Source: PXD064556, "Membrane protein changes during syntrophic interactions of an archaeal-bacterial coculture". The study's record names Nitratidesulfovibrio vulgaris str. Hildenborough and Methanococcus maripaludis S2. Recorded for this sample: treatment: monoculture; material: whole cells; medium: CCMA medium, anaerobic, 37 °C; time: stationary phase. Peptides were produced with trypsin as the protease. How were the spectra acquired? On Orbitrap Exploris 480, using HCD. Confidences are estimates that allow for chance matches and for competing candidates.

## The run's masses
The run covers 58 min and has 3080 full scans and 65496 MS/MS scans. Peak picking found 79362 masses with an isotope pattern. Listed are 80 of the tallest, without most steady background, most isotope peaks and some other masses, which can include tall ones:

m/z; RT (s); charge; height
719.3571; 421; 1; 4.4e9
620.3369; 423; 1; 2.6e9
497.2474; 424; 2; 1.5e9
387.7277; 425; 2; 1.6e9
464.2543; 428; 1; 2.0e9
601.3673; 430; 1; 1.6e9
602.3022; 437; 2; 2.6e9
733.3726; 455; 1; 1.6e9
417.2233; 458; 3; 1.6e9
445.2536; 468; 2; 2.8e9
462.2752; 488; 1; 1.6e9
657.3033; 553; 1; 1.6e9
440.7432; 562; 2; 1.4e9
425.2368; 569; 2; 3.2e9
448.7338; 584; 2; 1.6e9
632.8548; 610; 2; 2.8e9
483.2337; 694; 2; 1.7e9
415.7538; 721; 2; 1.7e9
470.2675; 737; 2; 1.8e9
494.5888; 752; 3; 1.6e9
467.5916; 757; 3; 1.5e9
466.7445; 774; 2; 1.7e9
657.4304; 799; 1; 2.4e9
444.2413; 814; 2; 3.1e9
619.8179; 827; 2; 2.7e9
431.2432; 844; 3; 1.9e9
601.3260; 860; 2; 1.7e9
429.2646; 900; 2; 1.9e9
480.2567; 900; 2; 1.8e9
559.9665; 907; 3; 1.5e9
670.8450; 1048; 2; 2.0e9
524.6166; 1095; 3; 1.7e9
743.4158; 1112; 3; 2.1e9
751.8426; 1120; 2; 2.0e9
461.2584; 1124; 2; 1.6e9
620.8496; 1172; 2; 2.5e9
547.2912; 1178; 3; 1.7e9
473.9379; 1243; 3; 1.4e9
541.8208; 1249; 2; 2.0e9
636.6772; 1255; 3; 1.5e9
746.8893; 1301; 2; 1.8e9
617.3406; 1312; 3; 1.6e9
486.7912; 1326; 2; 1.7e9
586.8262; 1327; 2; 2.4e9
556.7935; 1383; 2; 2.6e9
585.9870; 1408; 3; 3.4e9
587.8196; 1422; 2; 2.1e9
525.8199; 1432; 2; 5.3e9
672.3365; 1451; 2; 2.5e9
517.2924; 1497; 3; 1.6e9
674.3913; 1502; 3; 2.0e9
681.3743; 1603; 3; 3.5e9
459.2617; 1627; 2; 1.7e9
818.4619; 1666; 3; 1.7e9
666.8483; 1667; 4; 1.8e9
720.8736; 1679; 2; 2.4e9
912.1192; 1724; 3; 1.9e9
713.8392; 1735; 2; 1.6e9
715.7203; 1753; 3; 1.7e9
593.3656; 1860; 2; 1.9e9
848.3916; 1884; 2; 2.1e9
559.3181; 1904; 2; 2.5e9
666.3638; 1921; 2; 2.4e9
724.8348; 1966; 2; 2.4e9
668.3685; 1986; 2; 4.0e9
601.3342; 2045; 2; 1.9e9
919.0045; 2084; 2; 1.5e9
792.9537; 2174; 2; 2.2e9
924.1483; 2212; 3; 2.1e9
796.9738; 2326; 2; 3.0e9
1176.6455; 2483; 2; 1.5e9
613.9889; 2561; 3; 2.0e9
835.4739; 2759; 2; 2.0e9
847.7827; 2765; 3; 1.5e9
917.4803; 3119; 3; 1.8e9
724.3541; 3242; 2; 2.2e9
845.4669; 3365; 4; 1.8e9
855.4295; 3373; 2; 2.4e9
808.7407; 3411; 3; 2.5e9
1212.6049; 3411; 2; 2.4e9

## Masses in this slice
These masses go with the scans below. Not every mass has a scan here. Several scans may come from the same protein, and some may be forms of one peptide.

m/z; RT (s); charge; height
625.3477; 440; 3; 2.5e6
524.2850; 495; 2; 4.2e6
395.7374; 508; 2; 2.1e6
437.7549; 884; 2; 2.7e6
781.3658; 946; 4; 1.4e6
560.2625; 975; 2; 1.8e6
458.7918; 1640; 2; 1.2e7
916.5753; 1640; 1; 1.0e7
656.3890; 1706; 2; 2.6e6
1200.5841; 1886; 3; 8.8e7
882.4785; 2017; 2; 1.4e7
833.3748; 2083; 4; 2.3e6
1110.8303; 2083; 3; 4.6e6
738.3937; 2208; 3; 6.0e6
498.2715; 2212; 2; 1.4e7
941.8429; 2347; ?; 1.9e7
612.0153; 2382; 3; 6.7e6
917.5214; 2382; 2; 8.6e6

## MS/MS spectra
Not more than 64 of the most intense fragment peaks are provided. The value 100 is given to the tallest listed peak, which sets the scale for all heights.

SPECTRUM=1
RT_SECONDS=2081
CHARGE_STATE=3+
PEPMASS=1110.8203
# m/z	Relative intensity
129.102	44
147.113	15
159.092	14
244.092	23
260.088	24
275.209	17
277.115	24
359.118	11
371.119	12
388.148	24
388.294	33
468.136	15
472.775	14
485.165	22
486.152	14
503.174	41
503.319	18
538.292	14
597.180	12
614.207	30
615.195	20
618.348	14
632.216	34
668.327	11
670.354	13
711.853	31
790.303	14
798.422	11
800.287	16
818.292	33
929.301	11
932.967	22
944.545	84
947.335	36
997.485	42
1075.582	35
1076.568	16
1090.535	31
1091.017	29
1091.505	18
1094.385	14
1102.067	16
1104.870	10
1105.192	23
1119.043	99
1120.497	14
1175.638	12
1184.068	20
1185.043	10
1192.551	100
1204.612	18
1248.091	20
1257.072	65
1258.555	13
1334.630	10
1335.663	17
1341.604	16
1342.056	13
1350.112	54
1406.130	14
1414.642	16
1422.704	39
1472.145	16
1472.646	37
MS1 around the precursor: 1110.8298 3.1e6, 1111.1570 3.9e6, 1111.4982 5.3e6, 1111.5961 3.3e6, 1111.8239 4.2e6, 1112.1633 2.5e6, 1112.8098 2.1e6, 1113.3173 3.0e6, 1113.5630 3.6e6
Proposed peptides:
#1 SGDQDEWEFGWENTNISMEMPTKDDIKK: 90%
Source protein: Arginase (MMP1585, Q6LWW9)
Peak labels:
129.102,y1-H2O+
147.113,y1+
159.092,W immonium
244.092,internal DQ
260.088,b3+
275.209,y2+
359.118,internal DQD
371.119,b4-NH3+
388.148,b4+
388.294,y3+
472.775,y8++
485.165,b5-H2O+
486.152,b5-NH3+
503.174,b5+
503.319,y4+
538.292,y9++
614.207,b6-H2O+
615.195,b6-NH3+
618.348,y5+
632.216,b6+
668.327,y11++
711.853,y12++
790.303,a7+
800.287,b7-H2O+
818.292,b7+
932.967,y16++
944.545,y8+
947.335,b8+
997.485,y17++
1075.582,y9+
1090.535,y18++
1094.385,b9+
1119.043,y19++
1184.068,y20-NH3++
1192.551,y20++
1204.612,y10+
1248.091,y21-H2O++
1257.072,y21++
1335.663,y11+
1341.604,y22-NH3++
1350.112,y22++
1406.130,y23-NH3++
1414.642,y23++
1422.704,y12+
1472.145,y24++
1472.646,y24++ 13C

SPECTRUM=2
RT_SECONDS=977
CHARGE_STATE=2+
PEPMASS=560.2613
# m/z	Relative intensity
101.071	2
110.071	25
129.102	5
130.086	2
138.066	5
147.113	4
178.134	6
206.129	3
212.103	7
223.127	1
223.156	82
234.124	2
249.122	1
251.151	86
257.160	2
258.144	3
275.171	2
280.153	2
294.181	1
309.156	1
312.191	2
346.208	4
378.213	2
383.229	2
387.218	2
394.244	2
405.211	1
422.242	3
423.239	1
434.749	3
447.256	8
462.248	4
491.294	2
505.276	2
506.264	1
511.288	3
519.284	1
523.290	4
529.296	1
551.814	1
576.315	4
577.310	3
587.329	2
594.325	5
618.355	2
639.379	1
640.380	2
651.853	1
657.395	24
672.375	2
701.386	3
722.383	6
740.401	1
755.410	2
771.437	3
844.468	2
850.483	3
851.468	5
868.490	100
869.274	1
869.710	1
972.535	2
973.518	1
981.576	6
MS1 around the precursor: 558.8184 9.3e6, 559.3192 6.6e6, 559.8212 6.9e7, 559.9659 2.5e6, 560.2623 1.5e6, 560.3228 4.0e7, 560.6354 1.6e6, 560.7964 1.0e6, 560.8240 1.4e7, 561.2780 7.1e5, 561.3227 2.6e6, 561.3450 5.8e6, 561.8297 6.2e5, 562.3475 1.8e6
Proposed peptides: unknown
Some peaks fit a peptide that may have been co-isolated: HLPNPLTAQK [z=2] - y1+ 147.113, b2+ 251.151, y2+ 275.171, y3+ 346.208, y4+ 447.256, b4+ 462.248, y6+ 657.395, y7+ 771.437, b8+ 844.468, y8+ 868.490, y9+ 981.576

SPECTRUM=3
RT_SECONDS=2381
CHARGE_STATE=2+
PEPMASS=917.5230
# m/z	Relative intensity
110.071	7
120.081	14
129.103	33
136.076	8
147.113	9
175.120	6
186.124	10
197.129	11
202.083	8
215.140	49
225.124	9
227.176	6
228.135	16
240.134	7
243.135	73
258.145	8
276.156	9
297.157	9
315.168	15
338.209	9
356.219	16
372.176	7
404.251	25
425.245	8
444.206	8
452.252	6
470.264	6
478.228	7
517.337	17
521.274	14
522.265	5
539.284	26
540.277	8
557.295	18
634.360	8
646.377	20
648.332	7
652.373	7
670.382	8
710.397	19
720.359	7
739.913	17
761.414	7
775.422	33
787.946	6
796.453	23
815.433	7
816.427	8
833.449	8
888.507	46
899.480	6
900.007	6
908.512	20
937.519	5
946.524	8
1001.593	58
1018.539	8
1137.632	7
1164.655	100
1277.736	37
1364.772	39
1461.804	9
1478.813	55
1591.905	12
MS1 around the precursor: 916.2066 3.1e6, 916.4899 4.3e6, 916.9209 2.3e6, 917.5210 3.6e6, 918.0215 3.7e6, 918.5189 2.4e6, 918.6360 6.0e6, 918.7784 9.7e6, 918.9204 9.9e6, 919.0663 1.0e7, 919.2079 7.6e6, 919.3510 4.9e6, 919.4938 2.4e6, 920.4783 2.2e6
Proposed peptides:
#1 ELINSLYLLEEIKEK: 99%
Source protein: Arginase (MMP1585, Q6LWW9)
Peak labels:
129.103,y1-H2O+
136.076,Y immonium
147.113,y1+
202.083,internal NS
215.140,a2+
225.124,b2-H2O+
227.176,internal LI
228.135,internal IN
243.135,b2+
258.145,y2-H2O+
276.156,y2+
297.157,internal INS-H2O
315.168,internal INS
338.209,b3-H2O+
356.219,b3+
372.176,internal LEE
404.251,y3+
452.252,b4-H2O+
470.264,b4+
478.228,internal NSLY
517.337,y4+
539.284,b5-H2O+
557.295,b5+
646.377,y5+
652.373,b6-H2O+
670.382,b6+
739.913,y12++
775.422,y6+
787.946,y13-NH3++
796.453,y13++
815.433,b7-H2O+
833.449,b7+
888.507,y7+
908.512,parent-H2O++
946.524,b8+
1001.593,y8+
1164.655,y9+
1277.736,y10+
1364.772,y11+
1478.813,y12+
1591.905,y13+

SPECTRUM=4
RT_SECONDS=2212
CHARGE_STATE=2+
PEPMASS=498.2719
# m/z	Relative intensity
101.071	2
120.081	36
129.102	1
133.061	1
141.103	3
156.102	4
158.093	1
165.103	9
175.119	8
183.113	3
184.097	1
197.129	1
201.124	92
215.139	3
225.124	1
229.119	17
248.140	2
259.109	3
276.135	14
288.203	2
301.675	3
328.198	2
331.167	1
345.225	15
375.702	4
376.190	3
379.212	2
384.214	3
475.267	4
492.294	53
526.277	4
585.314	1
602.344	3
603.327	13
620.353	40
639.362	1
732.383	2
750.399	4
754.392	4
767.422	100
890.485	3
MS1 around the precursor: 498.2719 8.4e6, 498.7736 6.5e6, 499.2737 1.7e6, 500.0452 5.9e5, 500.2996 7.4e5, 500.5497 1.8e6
Proposed peptides:
#1 DIFQFGIR: 99%
Source protein: Arginase (MMP1585, Q6LWW9)
Peak labels:
101.071,Q immonium
120.081,F immonium
158.093,y1-NH3+
175.119,y1+
201.124,a2+
229.119,b2+
248.140,internal FQ-CO
276.135,internal FQ
288.203,y2+
328.198,y3-NH3+
345.225,y3+
375.702,y6-NH3++
376.190,b3+
384.214,y6++
475.267,y4-NH3+
492.294,y4+
603.327,y5-NH3+
620.353,y5+
750.399,y6-NH3+
767.422,y6+

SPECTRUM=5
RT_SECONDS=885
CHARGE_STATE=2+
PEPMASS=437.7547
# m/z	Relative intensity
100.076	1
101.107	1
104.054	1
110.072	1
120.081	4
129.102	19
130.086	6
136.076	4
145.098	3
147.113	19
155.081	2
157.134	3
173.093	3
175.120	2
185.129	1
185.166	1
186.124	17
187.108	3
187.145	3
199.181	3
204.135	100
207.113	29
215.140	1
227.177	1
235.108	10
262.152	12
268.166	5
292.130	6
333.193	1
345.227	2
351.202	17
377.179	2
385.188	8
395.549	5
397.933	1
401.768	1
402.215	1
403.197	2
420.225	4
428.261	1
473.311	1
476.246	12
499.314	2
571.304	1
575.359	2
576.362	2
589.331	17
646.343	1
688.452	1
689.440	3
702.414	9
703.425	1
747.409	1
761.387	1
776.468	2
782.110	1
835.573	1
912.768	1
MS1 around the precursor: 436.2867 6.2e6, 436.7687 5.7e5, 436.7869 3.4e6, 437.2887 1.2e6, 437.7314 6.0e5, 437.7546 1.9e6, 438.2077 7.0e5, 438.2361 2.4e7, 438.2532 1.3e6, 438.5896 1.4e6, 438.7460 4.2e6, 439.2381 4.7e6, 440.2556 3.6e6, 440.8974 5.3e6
Proposed peptides:
#1 ATIIVDSR: 99%
Source protein: Helix-hairpin-helix motif:DEAD/DEAH box helicase:Helicase, C-terminal:Helix-hairpin-helix DNA-binding, class 1:ERCC4 domain (MMP1395, Q6LXF6)
Peak labels:
145.098,a2+
155.081,b2-H2O+
173.093,b2+
175.120,y1+
262.152,y2+
268.166,b3-H2O+
377.179,y3+
476.246,y4+
589.331,y5+
702.414,y6+

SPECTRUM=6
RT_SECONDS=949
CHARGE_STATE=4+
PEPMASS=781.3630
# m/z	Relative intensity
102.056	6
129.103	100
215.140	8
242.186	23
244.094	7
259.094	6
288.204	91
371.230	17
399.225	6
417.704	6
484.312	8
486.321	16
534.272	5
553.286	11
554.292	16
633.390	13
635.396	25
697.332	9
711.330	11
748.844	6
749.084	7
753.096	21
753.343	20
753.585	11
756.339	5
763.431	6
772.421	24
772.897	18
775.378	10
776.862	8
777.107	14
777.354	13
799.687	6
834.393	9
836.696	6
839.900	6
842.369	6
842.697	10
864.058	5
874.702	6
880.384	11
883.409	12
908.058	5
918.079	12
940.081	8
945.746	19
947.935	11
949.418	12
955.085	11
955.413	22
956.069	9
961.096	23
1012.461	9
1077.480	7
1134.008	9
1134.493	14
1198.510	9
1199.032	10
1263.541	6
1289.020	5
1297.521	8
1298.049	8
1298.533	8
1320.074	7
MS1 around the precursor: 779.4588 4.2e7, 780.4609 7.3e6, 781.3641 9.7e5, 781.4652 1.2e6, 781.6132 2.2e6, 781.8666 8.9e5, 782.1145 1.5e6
Proposed peptides:
#1 LKELNEENEEESEKTENKDHYMDLR: 99%
Source protein: Helix-hairpin-helix motif:DEAD/DEAH box helicase:Helicase, C-terminal:Helix-hairpin-helix DNA-binding, class 1:ERCC4 domain (MMP1395, Q6LXF6)
Peak labels:
102.056,E immonium
242.186,b2+
244.094,internal NE
259.094,internal EE
288.204,y2+
371.230,b3+
417.704,y6++
484.312,b4+
534.272,y4+
697.332,y5+
711.330,y11++
753.096,y24++++
753.343,y24++++ 13C
756.339,y18+++
775.378,y12++
776.862,parent-H2O++++
777.107,parent-NH3++++
777.354,parent-NH3++++ 13C
834.393,y6+
839.900,y13++
842.369,y20+++
842.697,y20+++ 13C
880.384,y21+++
883.409,y14++
918.079,y22+++
945.746,b23+++
947.935,y15++
949.418,y7+
961.096,y23+++
1012.461,y16++
1134.008,y18++
1198.510,y19++
1320.074,y21++

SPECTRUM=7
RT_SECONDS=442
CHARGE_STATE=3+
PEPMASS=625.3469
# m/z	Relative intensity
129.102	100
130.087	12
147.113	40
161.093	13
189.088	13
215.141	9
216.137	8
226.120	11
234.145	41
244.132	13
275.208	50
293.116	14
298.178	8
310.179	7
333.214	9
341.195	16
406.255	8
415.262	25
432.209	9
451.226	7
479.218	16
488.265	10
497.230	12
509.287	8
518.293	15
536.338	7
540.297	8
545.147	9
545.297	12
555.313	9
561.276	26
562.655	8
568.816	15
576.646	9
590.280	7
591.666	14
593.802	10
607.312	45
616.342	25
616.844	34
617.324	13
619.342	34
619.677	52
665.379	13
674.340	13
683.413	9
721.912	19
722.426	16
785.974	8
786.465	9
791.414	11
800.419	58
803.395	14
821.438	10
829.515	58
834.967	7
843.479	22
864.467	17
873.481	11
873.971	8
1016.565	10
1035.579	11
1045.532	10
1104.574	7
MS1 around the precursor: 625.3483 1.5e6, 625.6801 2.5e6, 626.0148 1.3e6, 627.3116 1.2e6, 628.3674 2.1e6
Proposed peptides:
#1 TSDKLEENKPTKLDKK: 99%
Source protein: Helix-hairpin-helix motif:DEAD/DEAH box helicase:Helicase, C-terminal:Helix-hairpin-helix DNA-binding, class 1:ERCC4 domain (MMP1395, Q6LXF6)
Peak labels:
129.102,y1-H2O+
130.087,y1-NH3+
147.113,y1+
161.093,a2+
189.088,b2+
216.137,internal DK-CO
244.132,internal DK
275.208,y2+
406.255,y7-H2O++
415.262,y7++
432.209,b4+
536.338,y9++
545.297,b5+
555.313,internal PTKLD
562.655,y14+++
591.666,y15+++
619.342,parent-H2O+++
619.677,parent-NH3+++
665.379,y11++
674.340,b6+
683.413,internal PTKLDK
721.912,y12++
785.974,y13++
791.414,b14-H2O++
800.419,b14++
803.395,b7+
829.515,y7+
834.967,y14-NH3++
843.479,y14++
864.467,b15++
1045.532,b9+

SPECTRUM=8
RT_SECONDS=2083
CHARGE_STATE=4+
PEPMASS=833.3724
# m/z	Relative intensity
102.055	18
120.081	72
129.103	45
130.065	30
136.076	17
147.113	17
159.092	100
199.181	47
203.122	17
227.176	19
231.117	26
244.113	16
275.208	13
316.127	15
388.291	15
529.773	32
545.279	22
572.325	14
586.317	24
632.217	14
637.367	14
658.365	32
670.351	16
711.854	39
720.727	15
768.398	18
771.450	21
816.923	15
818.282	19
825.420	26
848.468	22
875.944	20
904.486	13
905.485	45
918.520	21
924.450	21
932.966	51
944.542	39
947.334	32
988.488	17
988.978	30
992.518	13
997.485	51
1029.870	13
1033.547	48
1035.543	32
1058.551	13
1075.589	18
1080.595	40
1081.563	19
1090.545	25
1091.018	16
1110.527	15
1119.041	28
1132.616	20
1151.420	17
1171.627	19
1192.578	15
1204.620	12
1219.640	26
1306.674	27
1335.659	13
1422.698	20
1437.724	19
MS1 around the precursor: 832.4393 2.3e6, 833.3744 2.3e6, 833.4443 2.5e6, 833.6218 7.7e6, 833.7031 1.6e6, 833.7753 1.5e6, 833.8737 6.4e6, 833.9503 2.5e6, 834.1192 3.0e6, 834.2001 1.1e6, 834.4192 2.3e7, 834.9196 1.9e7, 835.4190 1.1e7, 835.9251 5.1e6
The same neutral mass as scan 1, at another charge and at about the same time. Recurring here: that scan's y9+, y10+, y11+, y12+, y12++, y16++, y17++ and y19++.
Proposed peptides:
#1 SGDQDEWEFGWENTNISMEMPTKDDIKK: 99%
Source protein: Arginase (MMP1585, Q6LWW9)
Peak labels:
102.055,E immonium
120.081,F immonium
129.103,y1-H2O+
147.113,y1+
159.092,W immonium
275.208,y2+
316.127,internal EW
388.291,y3+
529.773,y9-NH3++
632.217,b6+
711.854,y12++
768.398,y13++
818.282,b7+
825.420,y14++
875.944,y15++
924.450,y16-NH3++
932.966,y16++
944.542,y8+
947.334,b8+
988.488,y17-H2O++
988.978,y17-NH3++
997.485,y17++
1058.551,y9-NH3+
1075.589,y9+
1110.527,y19-NH3++
1119.041,y19++
1151.420,b10+
1192.578,y20++
1204.620,y10+
1335.659,y11+
1422.698,y12+

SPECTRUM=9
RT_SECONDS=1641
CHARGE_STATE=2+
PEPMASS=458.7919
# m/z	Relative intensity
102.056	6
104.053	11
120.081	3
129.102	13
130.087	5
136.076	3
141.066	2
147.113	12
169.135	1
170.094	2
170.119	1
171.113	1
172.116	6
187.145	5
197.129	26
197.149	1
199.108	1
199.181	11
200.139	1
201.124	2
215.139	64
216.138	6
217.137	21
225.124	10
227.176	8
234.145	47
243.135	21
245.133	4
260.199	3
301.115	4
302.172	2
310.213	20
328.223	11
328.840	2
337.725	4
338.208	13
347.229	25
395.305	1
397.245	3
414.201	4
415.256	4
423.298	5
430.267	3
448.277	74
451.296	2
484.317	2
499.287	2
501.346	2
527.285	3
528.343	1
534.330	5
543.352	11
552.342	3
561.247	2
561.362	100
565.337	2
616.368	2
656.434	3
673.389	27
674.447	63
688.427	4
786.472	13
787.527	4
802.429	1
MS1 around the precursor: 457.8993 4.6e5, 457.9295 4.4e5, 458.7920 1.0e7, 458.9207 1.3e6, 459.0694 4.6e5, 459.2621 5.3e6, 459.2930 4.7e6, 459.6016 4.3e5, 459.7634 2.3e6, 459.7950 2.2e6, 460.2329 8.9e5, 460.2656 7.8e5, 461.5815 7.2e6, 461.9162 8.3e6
Proposed peptides:
#1 ELILTISK: 99%
Source protein: Arginase (MMP1585, Q6LWW9)
Peak labels:
102.056,a1+
129.102,y1-H2O+
130.087,y1-NH3+
147.113,y1+
199.181,internal LI-CO
201.124,internal IS
215.139,a2+
216.138,y2-H2O+
225.124,b2-H2O+
227.176,internal LI
234.145,y2+
243.135,b2+
302.172,internal TIS
328.223,a3+
337.725,y6++
338.208,b3-H2O+
347.229,y3+
415.256,internal LTIS
430.267,y4-H2O+
448.277,y4+
451.296,b4-H2O+
543.352,y5-H2O+
552.342,b5-H2O+
561.362,y5+
656.434,y6-H2O+
674.447,y6+
787.527,y7+

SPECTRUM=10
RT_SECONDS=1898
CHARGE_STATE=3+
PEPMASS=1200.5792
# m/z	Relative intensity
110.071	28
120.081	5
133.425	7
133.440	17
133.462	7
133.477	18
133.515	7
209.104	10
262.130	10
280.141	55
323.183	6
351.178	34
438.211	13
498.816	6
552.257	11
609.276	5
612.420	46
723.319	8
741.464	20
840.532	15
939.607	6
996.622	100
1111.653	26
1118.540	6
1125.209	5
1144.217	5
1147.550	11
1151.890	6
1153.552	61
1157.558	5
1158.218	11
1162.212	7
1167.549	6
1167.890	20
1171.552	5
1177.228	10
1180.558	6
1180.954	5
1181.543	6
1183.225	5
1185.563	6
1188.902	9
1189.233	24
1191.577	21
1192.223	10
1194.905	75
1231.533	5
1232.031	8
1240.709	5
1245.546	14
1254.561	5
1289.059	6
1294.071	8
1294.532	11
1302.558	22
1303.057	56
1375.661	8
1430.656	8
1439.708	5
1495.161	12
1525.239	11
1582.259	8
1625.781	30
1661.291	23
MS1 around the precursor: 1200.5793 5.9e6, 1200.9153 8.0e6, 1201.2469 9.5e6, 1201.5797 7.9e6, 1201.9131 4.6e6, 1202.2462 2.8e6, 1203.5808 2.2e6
Proposed peptides: unidentified

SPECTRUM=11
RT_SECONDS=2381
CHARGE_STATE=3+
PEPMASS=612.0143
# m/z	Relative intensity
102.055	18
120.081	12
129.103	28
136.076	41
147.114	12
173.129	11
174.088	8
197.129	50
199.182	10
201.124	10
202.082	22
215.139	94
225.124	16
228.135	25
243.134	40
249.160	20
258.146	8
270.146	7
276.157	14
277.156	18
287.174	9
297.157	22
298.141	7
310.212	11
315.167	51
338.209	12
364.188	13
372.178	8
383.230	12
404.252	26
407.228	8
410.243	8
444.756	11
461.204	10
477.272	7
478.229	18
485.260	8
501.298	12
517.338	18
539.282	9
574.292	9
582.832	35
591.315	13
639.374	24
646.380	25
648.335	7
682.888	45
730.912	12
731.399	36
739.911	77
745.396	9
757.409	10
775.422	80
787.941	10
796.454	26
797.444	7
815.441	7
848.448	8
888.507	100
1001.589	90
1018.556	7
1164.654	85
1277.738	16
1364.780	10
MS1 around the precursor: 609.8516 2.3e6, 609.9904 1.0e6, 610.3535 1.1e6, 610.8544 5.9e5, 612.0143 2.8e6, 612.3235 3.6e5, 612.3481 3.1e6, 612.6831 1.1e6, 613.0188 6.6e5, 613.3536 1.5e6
The same neutral mass as scan 3, at another charge and at about the same time. Recurring here: scan 3's y6+, y7+, y8+, y9+, y10+, y11+, y12++ and y13++.
Proposed peptides:
#1 ELINSLYLLEEIKEK: 99%
Source protein: Arginase (MMP1585, Q6LWW9)
Peak labels:
102.055,a1+
129.103,y1-H2O+
136.076,Y immonium
147.114,y1+
173.129,internal SL-CO
174.088,internal NS-CO
201.124,internal SL
202.082,internal NS
215.139,a2+
225.124,b2-H2O+
228.135,internal IN
243.134,b2+
249.160,internal LY-CO
258.146,y2-H2O+
276.157,y2+
277.156,internal LY
297.157,internal INS-H2O
315.167,internal INS
338.209,b3-H2O+
364.188,internal SLY
372.178,internal LEE
404.252,y3+
444.756,y7++
477.272,internal SLYL
478.229,internal NSLY
485.260,internal LLEE
501.298,y8++
517.338,y4+
539.282,b5-H2O+
582.832,y9++
639.374,y10++
646.380,y5+
682.888,y11++
730.912,y12-H2O++
731.399,y12-NH3++
739.911,y12++
757.409,y6-H2O+
775.422,y6+
787.941,y13-NH3++
796.454,y13++
815.441,b7-H2O+
888.507,y7+
1001.589,y8+
1164.654,y9+
1277.738,y10+
1364.780,y11+

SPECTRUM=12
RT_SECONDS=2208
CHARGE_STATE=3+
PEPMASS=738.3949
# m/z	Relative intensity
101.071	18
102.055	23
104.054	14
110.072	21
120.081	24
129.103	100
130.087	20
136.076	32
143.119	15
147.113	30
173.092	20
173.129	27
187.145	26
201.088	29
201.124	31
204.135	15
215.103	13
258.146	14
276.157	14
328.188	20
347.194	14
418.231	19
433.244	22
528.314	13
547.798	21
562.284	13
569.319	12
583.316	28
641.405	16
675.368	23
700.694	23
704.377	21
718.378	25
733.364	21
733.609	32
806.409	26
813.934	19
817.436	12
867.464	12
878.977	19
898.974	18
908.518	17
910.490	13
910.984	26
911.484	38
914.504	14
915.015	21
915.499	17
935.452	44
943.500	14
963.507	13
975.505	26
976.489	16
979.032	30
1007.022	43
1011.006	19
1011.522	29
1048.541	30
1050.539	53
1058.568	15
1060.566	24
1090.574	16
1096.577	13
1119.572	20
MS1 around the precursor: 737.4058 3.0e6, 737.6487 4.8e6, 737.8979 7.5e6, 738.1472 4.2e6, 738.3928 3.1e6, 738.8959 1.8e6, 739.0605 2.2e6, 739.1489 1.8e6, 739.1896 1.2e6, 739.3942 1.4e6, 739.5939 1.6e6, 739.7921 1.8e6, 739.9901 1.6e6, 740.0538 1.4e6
Proposed peptides:
#1 ISSEAVKLEHAIEMLETQGK: 99%
Source protein: Helix-hairpin-helix motif:DEAD/DEAH box helicase:Helicase, C-terminal:Helix-hairpin-helix DNA-binding, class 1:ERCC4 domain (MMP1395, Q6LXF6)
Peak labels:
101.071,Q immonium
102.055,E immonium
104.054,M immonium
110.072,H immonium
129.103,y1-H2O+
130.087,y1-NH3+
147.113,y1+
173.129,a2+
201.124,b2+
204.135,y2+
433.244,y4+
547.798,b10++
562.284,y5+
583.316,b11++
675.368,y6+
700.694,y19+++
704.377,b13++
806.409,y7+
813.934,y14++
817.436,b15-H2O++
935.452,y8+
963.507,y17++
1007.022,y18++
1048.541,y9+
1050.539,y19++
1119.572,y10+

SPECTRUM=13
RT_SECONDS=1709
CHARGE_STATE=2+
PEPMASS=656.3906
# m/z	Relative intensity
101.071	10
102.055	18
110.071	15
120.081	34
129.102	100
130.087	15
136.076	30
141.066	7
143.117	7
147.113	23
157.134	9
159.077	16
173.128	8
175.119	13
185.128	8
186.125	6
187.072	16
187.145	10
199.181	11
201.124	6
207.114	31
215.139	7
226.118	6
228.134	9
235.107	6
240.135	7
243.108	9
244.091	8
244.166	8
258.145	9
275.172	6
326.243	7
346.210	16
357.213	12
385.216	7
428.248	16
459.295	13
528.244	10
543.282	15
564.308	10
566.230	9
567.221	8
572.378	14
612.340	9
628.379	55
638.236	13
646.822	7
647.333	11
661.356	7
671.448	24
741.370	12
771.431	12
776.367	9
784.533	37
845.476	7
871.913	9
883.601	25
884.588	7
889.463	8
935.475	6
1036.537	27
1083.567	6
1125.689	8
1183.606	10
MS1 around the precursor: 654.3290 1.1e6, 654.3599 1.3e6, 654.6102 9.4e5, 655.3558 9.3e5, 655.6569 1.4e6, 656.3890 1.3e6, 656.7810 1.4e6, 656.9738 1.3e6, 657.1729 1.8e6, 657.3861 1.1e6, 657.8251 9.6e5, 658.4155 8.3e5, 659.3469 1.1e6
Proposed peptides:
#1 GEGGQVIVLIAQK: 99%
Source protein: Helix-hairpin-helix motif:DEAD/DEAH box helicase:Helicase, C-terminal:Helix-hairpin-helix DNA-binding, class 1:ERCC4 domain (MMP1395, Q6LXF6)
Peak labels:
101.071,Q immonium
102.055,E immonium
129.102,y1-H2O+
130.087,y1-NH3+
147.113,y1+
159.077,a2+
187.072,b2+
243.108,internal GGQ
244.091,b3+
258.145,y2-NH3+
275.172,y2+
326.243,internal IVL
346.210,y3+
459.295,y4+
528.244,b6+
572.378,y5+
671.448,y6+
784.533,y7+
883.601,y8+

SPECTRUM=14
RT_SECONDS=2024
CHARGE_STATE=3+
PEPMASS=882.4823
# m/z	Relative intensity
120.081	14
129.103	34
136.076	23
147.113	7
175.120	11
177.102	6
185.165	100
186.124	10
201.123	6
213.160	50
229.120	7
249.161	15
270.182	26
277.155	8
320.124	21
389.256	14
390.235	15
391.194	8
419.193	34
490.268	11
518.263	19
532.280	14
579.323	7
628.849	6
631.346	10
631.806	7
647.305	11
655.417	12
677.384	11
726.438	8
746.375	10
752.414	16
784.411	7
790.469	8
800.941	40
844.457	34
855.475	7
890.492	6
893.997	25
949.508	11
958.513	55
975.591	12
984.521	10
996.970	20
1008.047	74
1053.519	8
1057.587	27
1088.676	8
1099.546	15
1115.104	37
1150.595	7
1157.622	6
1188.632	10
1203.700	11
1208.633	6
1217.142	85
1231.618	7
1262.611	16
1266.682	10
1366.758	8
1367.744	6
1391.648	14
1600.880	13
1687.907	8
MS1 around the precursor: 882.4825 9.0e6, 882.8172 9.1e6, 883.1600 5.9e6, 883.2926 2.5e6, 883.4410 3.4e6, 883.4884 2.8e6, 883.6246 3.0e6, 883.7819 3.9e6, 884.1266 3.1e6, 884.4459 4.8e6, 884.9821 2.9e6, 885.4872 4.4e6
Proposed peptides:
#1 IVGFDVVEVSPHYDIGKITSVTAAK: 99%
Source protein: Arginase (MMP1585, Q6LWW9)
Peak labels:
120.081,F immonium
129.103,y1-H2O+
136.076,Y immonium
147.113,y1+
185.165,a2+
201.123,y2-NH3+
213.160,b2+
229.120,internal VE
270.182,b3+
320.124,internal GFD
390.235,y4+
419.193,internal VGFD
532.280,b5+
631.346,b6+
677.384,y7+
752.414,y14++
790.469,y8+
800.941,y15++
844.457,y16++
893.997,y17++
949.508,y18-H2O++
975.591,y10+
1008.047,y19++
1057.587,y20++
1088.676,y11+
1115.104,y21++
1188.632,y22++
1203.700,y12+
1208.633,y23-NH3++
1217.142,y23++
1266.682,y24++
1366.758,y13+
1600.880,y15+
1687.907,y16+
Likely interfering peptide: GKLDKLPFEEVEYDEEFYLKR [z=3] - y1+ 175.120, b2+ 186.124, b6+ 655.417, y6+ 855.475, y7+ 984.521, y8+ 1099.546, b10+ 1157.622, y9+ 1262.611, y10+ 1391.648

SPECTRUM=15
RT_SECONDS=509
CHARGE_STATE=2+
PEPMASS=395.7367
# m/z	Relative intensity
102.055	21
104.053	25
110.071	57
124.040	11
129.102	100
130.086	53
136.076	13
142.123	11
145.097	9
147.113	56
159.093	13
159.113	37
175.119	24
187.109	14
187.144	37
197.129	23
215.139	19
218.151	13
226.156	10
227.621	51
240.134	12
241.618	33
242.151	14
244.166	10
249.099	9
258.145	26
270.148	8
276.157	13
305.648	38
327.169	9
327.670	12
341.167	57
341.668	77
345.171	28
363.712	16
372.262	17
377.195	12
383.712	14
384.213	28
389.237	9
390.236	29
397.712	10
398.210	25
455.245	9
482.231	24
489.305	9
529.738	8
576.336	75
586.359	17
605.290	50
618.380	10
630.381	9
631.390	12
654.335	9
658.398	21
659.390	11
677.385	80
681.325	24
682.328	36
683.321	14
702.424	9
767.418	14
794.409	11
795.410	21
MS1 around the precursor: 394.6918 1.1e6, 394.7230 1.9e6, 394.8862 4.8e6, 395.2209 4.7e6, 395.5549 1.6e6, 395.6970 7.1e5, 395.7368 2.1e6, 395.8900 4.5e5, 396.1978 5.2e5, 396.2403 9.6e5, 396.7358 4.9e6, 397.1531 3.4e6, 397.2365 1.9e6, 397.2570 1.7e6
Compared with scan 14, this peptide measures about 1854.97 Da lighter. Recurring here: scan 14's y1+, y4+ and y7+.
Proposed peptides:
#1 ITSVTAAK: 95%
Source protein: Arginase (MMP1585, Q6LWW9)
Peak labels:
129.102,y1-H2O+
130.086,y1-NH3+
147.113,y1+
187.109,y4-NH3++
187.144,a2+
197.129,b2-H2O+
215.139,b2+
218.151,y2+
390.236,y4+
489.305,y5+
576.336,y6+
677.385,y7+

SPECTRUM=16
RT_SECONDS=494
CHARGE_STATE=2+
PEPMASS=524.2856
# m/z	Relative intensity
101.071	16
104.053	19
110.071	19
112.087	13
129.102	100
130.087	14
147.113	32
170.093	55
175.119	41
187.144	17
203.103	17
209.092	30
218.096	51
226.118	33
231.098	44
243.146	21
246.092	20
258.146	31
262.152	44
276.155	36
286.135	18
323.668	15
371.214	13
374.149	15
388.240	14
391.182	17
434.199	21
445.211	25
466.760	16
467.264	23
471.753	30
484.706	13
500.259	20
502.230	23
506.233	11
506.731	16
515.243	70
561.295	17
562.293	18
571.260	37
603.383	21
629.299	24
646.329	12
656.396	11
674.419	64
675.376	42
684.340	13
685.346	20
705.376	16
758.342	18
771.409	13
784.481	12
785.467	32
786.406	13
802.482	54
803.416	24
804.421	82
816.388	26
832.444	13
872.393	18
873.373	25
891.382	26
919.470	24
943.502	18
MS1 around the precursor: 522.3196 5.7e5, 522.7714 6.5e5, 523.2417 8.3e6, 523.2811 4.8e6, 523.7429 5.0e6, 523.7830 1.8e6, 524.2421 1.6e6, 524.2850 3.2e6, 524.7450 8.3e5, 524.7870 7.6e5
Proposed peptides:
#1 NMQATLNKK: 99%
Source protein: Helix-hairpin-helix motif:DEAD/DEAH box helicase:Helicase, C-terminal:Helix-hairpin-helix DNA-binding, class 1:ERCC4 domain (MMP1395, Q6LXF6)
Peak labels:
101.071,Q immonium
104.053,M immonium
129.102,y1-H2O+
130.087,y1-NH3+
147.113,y1+
218.096,a2+
246.092,b2+
374.149,b3+
467.264,y8++
603.383,y5+
674.419,y6+
802.482,y7+

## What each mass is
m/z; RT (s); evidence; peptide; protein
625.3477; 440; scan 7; TSDKLEENKPTKLDKK; Helix-hairpin-helix motif:DEAD/DEAH box helicase:Helicase, C-terminal:Helix-hairpin-helix DNA-binding, class 1:ERCC4 domain (Q6LXF6)
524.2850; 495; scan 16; NMQATLNKK; Helix-hairpin-helix motif:DEAD/DEAH box helicase:Helicase, C-terminal:Helix-hairpin-helix DNA-binding, class 1:ERCC4 domain (Q6LXF6)
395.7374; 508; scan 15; ITSVTAAK; Arginase (Q6LWW9)
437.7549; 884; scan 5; ATIIVDSR; Helix-hairpin-helix motif:DEAD/DEAH box helicase:Helicase, C-terminal:Helix-hairpin-helix DNA-binding, class 1:ERCC4 domain (Q6LXF6)
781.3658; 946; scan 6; LKELNEENEEESEKTENKDHYMDLR; Helix-hairpin-helix motif:DEAD/DEAH box helicase:Helicase, C-terminal:Helix-hairpin-helix DNA-binding, class 1:ERCC4 domain (Q6LXF6)
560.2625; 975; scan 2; unknown; -
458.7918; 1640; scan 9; ELILTISK; Arginase (Q6LWW9)
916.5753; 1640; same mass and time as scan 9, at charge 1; ELILTISK; Arginase (Q6LWW9)
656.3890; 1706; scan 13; GEGGQVIVLIAQK; Helix-hairpin-helix motif:DEAD/DEAH box helicase:Helicase, C-terminal:Helix-hairpin-helix DNA-binding, class 1:ERCC4 domain (Q6LXF6)
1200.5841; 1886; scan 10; unknown; -
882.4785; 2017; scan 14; IVGFDVVEVSPHYDIGKITSVTAAK; Arginase (Q6LWW9)
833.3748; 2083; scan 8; SGDQDEWEFGWENTNISMEMPTKDDIKK; Arginase (Q6LWW9)
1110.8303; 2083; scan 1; SGDQDEWEFGWENTNISMEMPTKDDIKK; Arginase (Q6LWW9)
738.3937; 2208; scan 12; ISSEAVKLEHAIEMLETQGK; Helix-hairpin-helix motif:DEAD/DEAH box helicase:Helicase, C-terminal:Helix-hairpin-helix DNA-binding, class 1:ERCC4 domain (Q6LXF6)
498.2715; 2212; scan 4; DIFQFGIR; Arginase (Q6LWW9)
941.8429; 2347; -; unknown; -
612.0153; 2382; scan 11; ELINSLYLLEEIKEK; Arginase (Q6LWW9)
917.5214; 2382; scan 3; ELINSLYLLEEIKEK; Arginase (Q6LWW9)

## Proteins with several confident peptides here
- Scans 1, 3, 4, 8, 9, 11, 14 and 15: 6 peptides of Arginase (MMP1585, Q6LWW9). These scans cover residues 160-195, 232-271 and 275-282 of its 282 residues.
- Scans 5, 6, 7, 12, 13 and 16: 6 peptides of Helix-hairpin-helix motif:DEAD/DEAH box helicase:Helicase, C-terminal:Helix-hairpin-helix DNA-binding, class 1:ERCC4 domain (MMP1395, Q6LXF6). These scans cover residues 272-291, 449-461, 484-517, 524-539 and 548-555 of its 752 residues.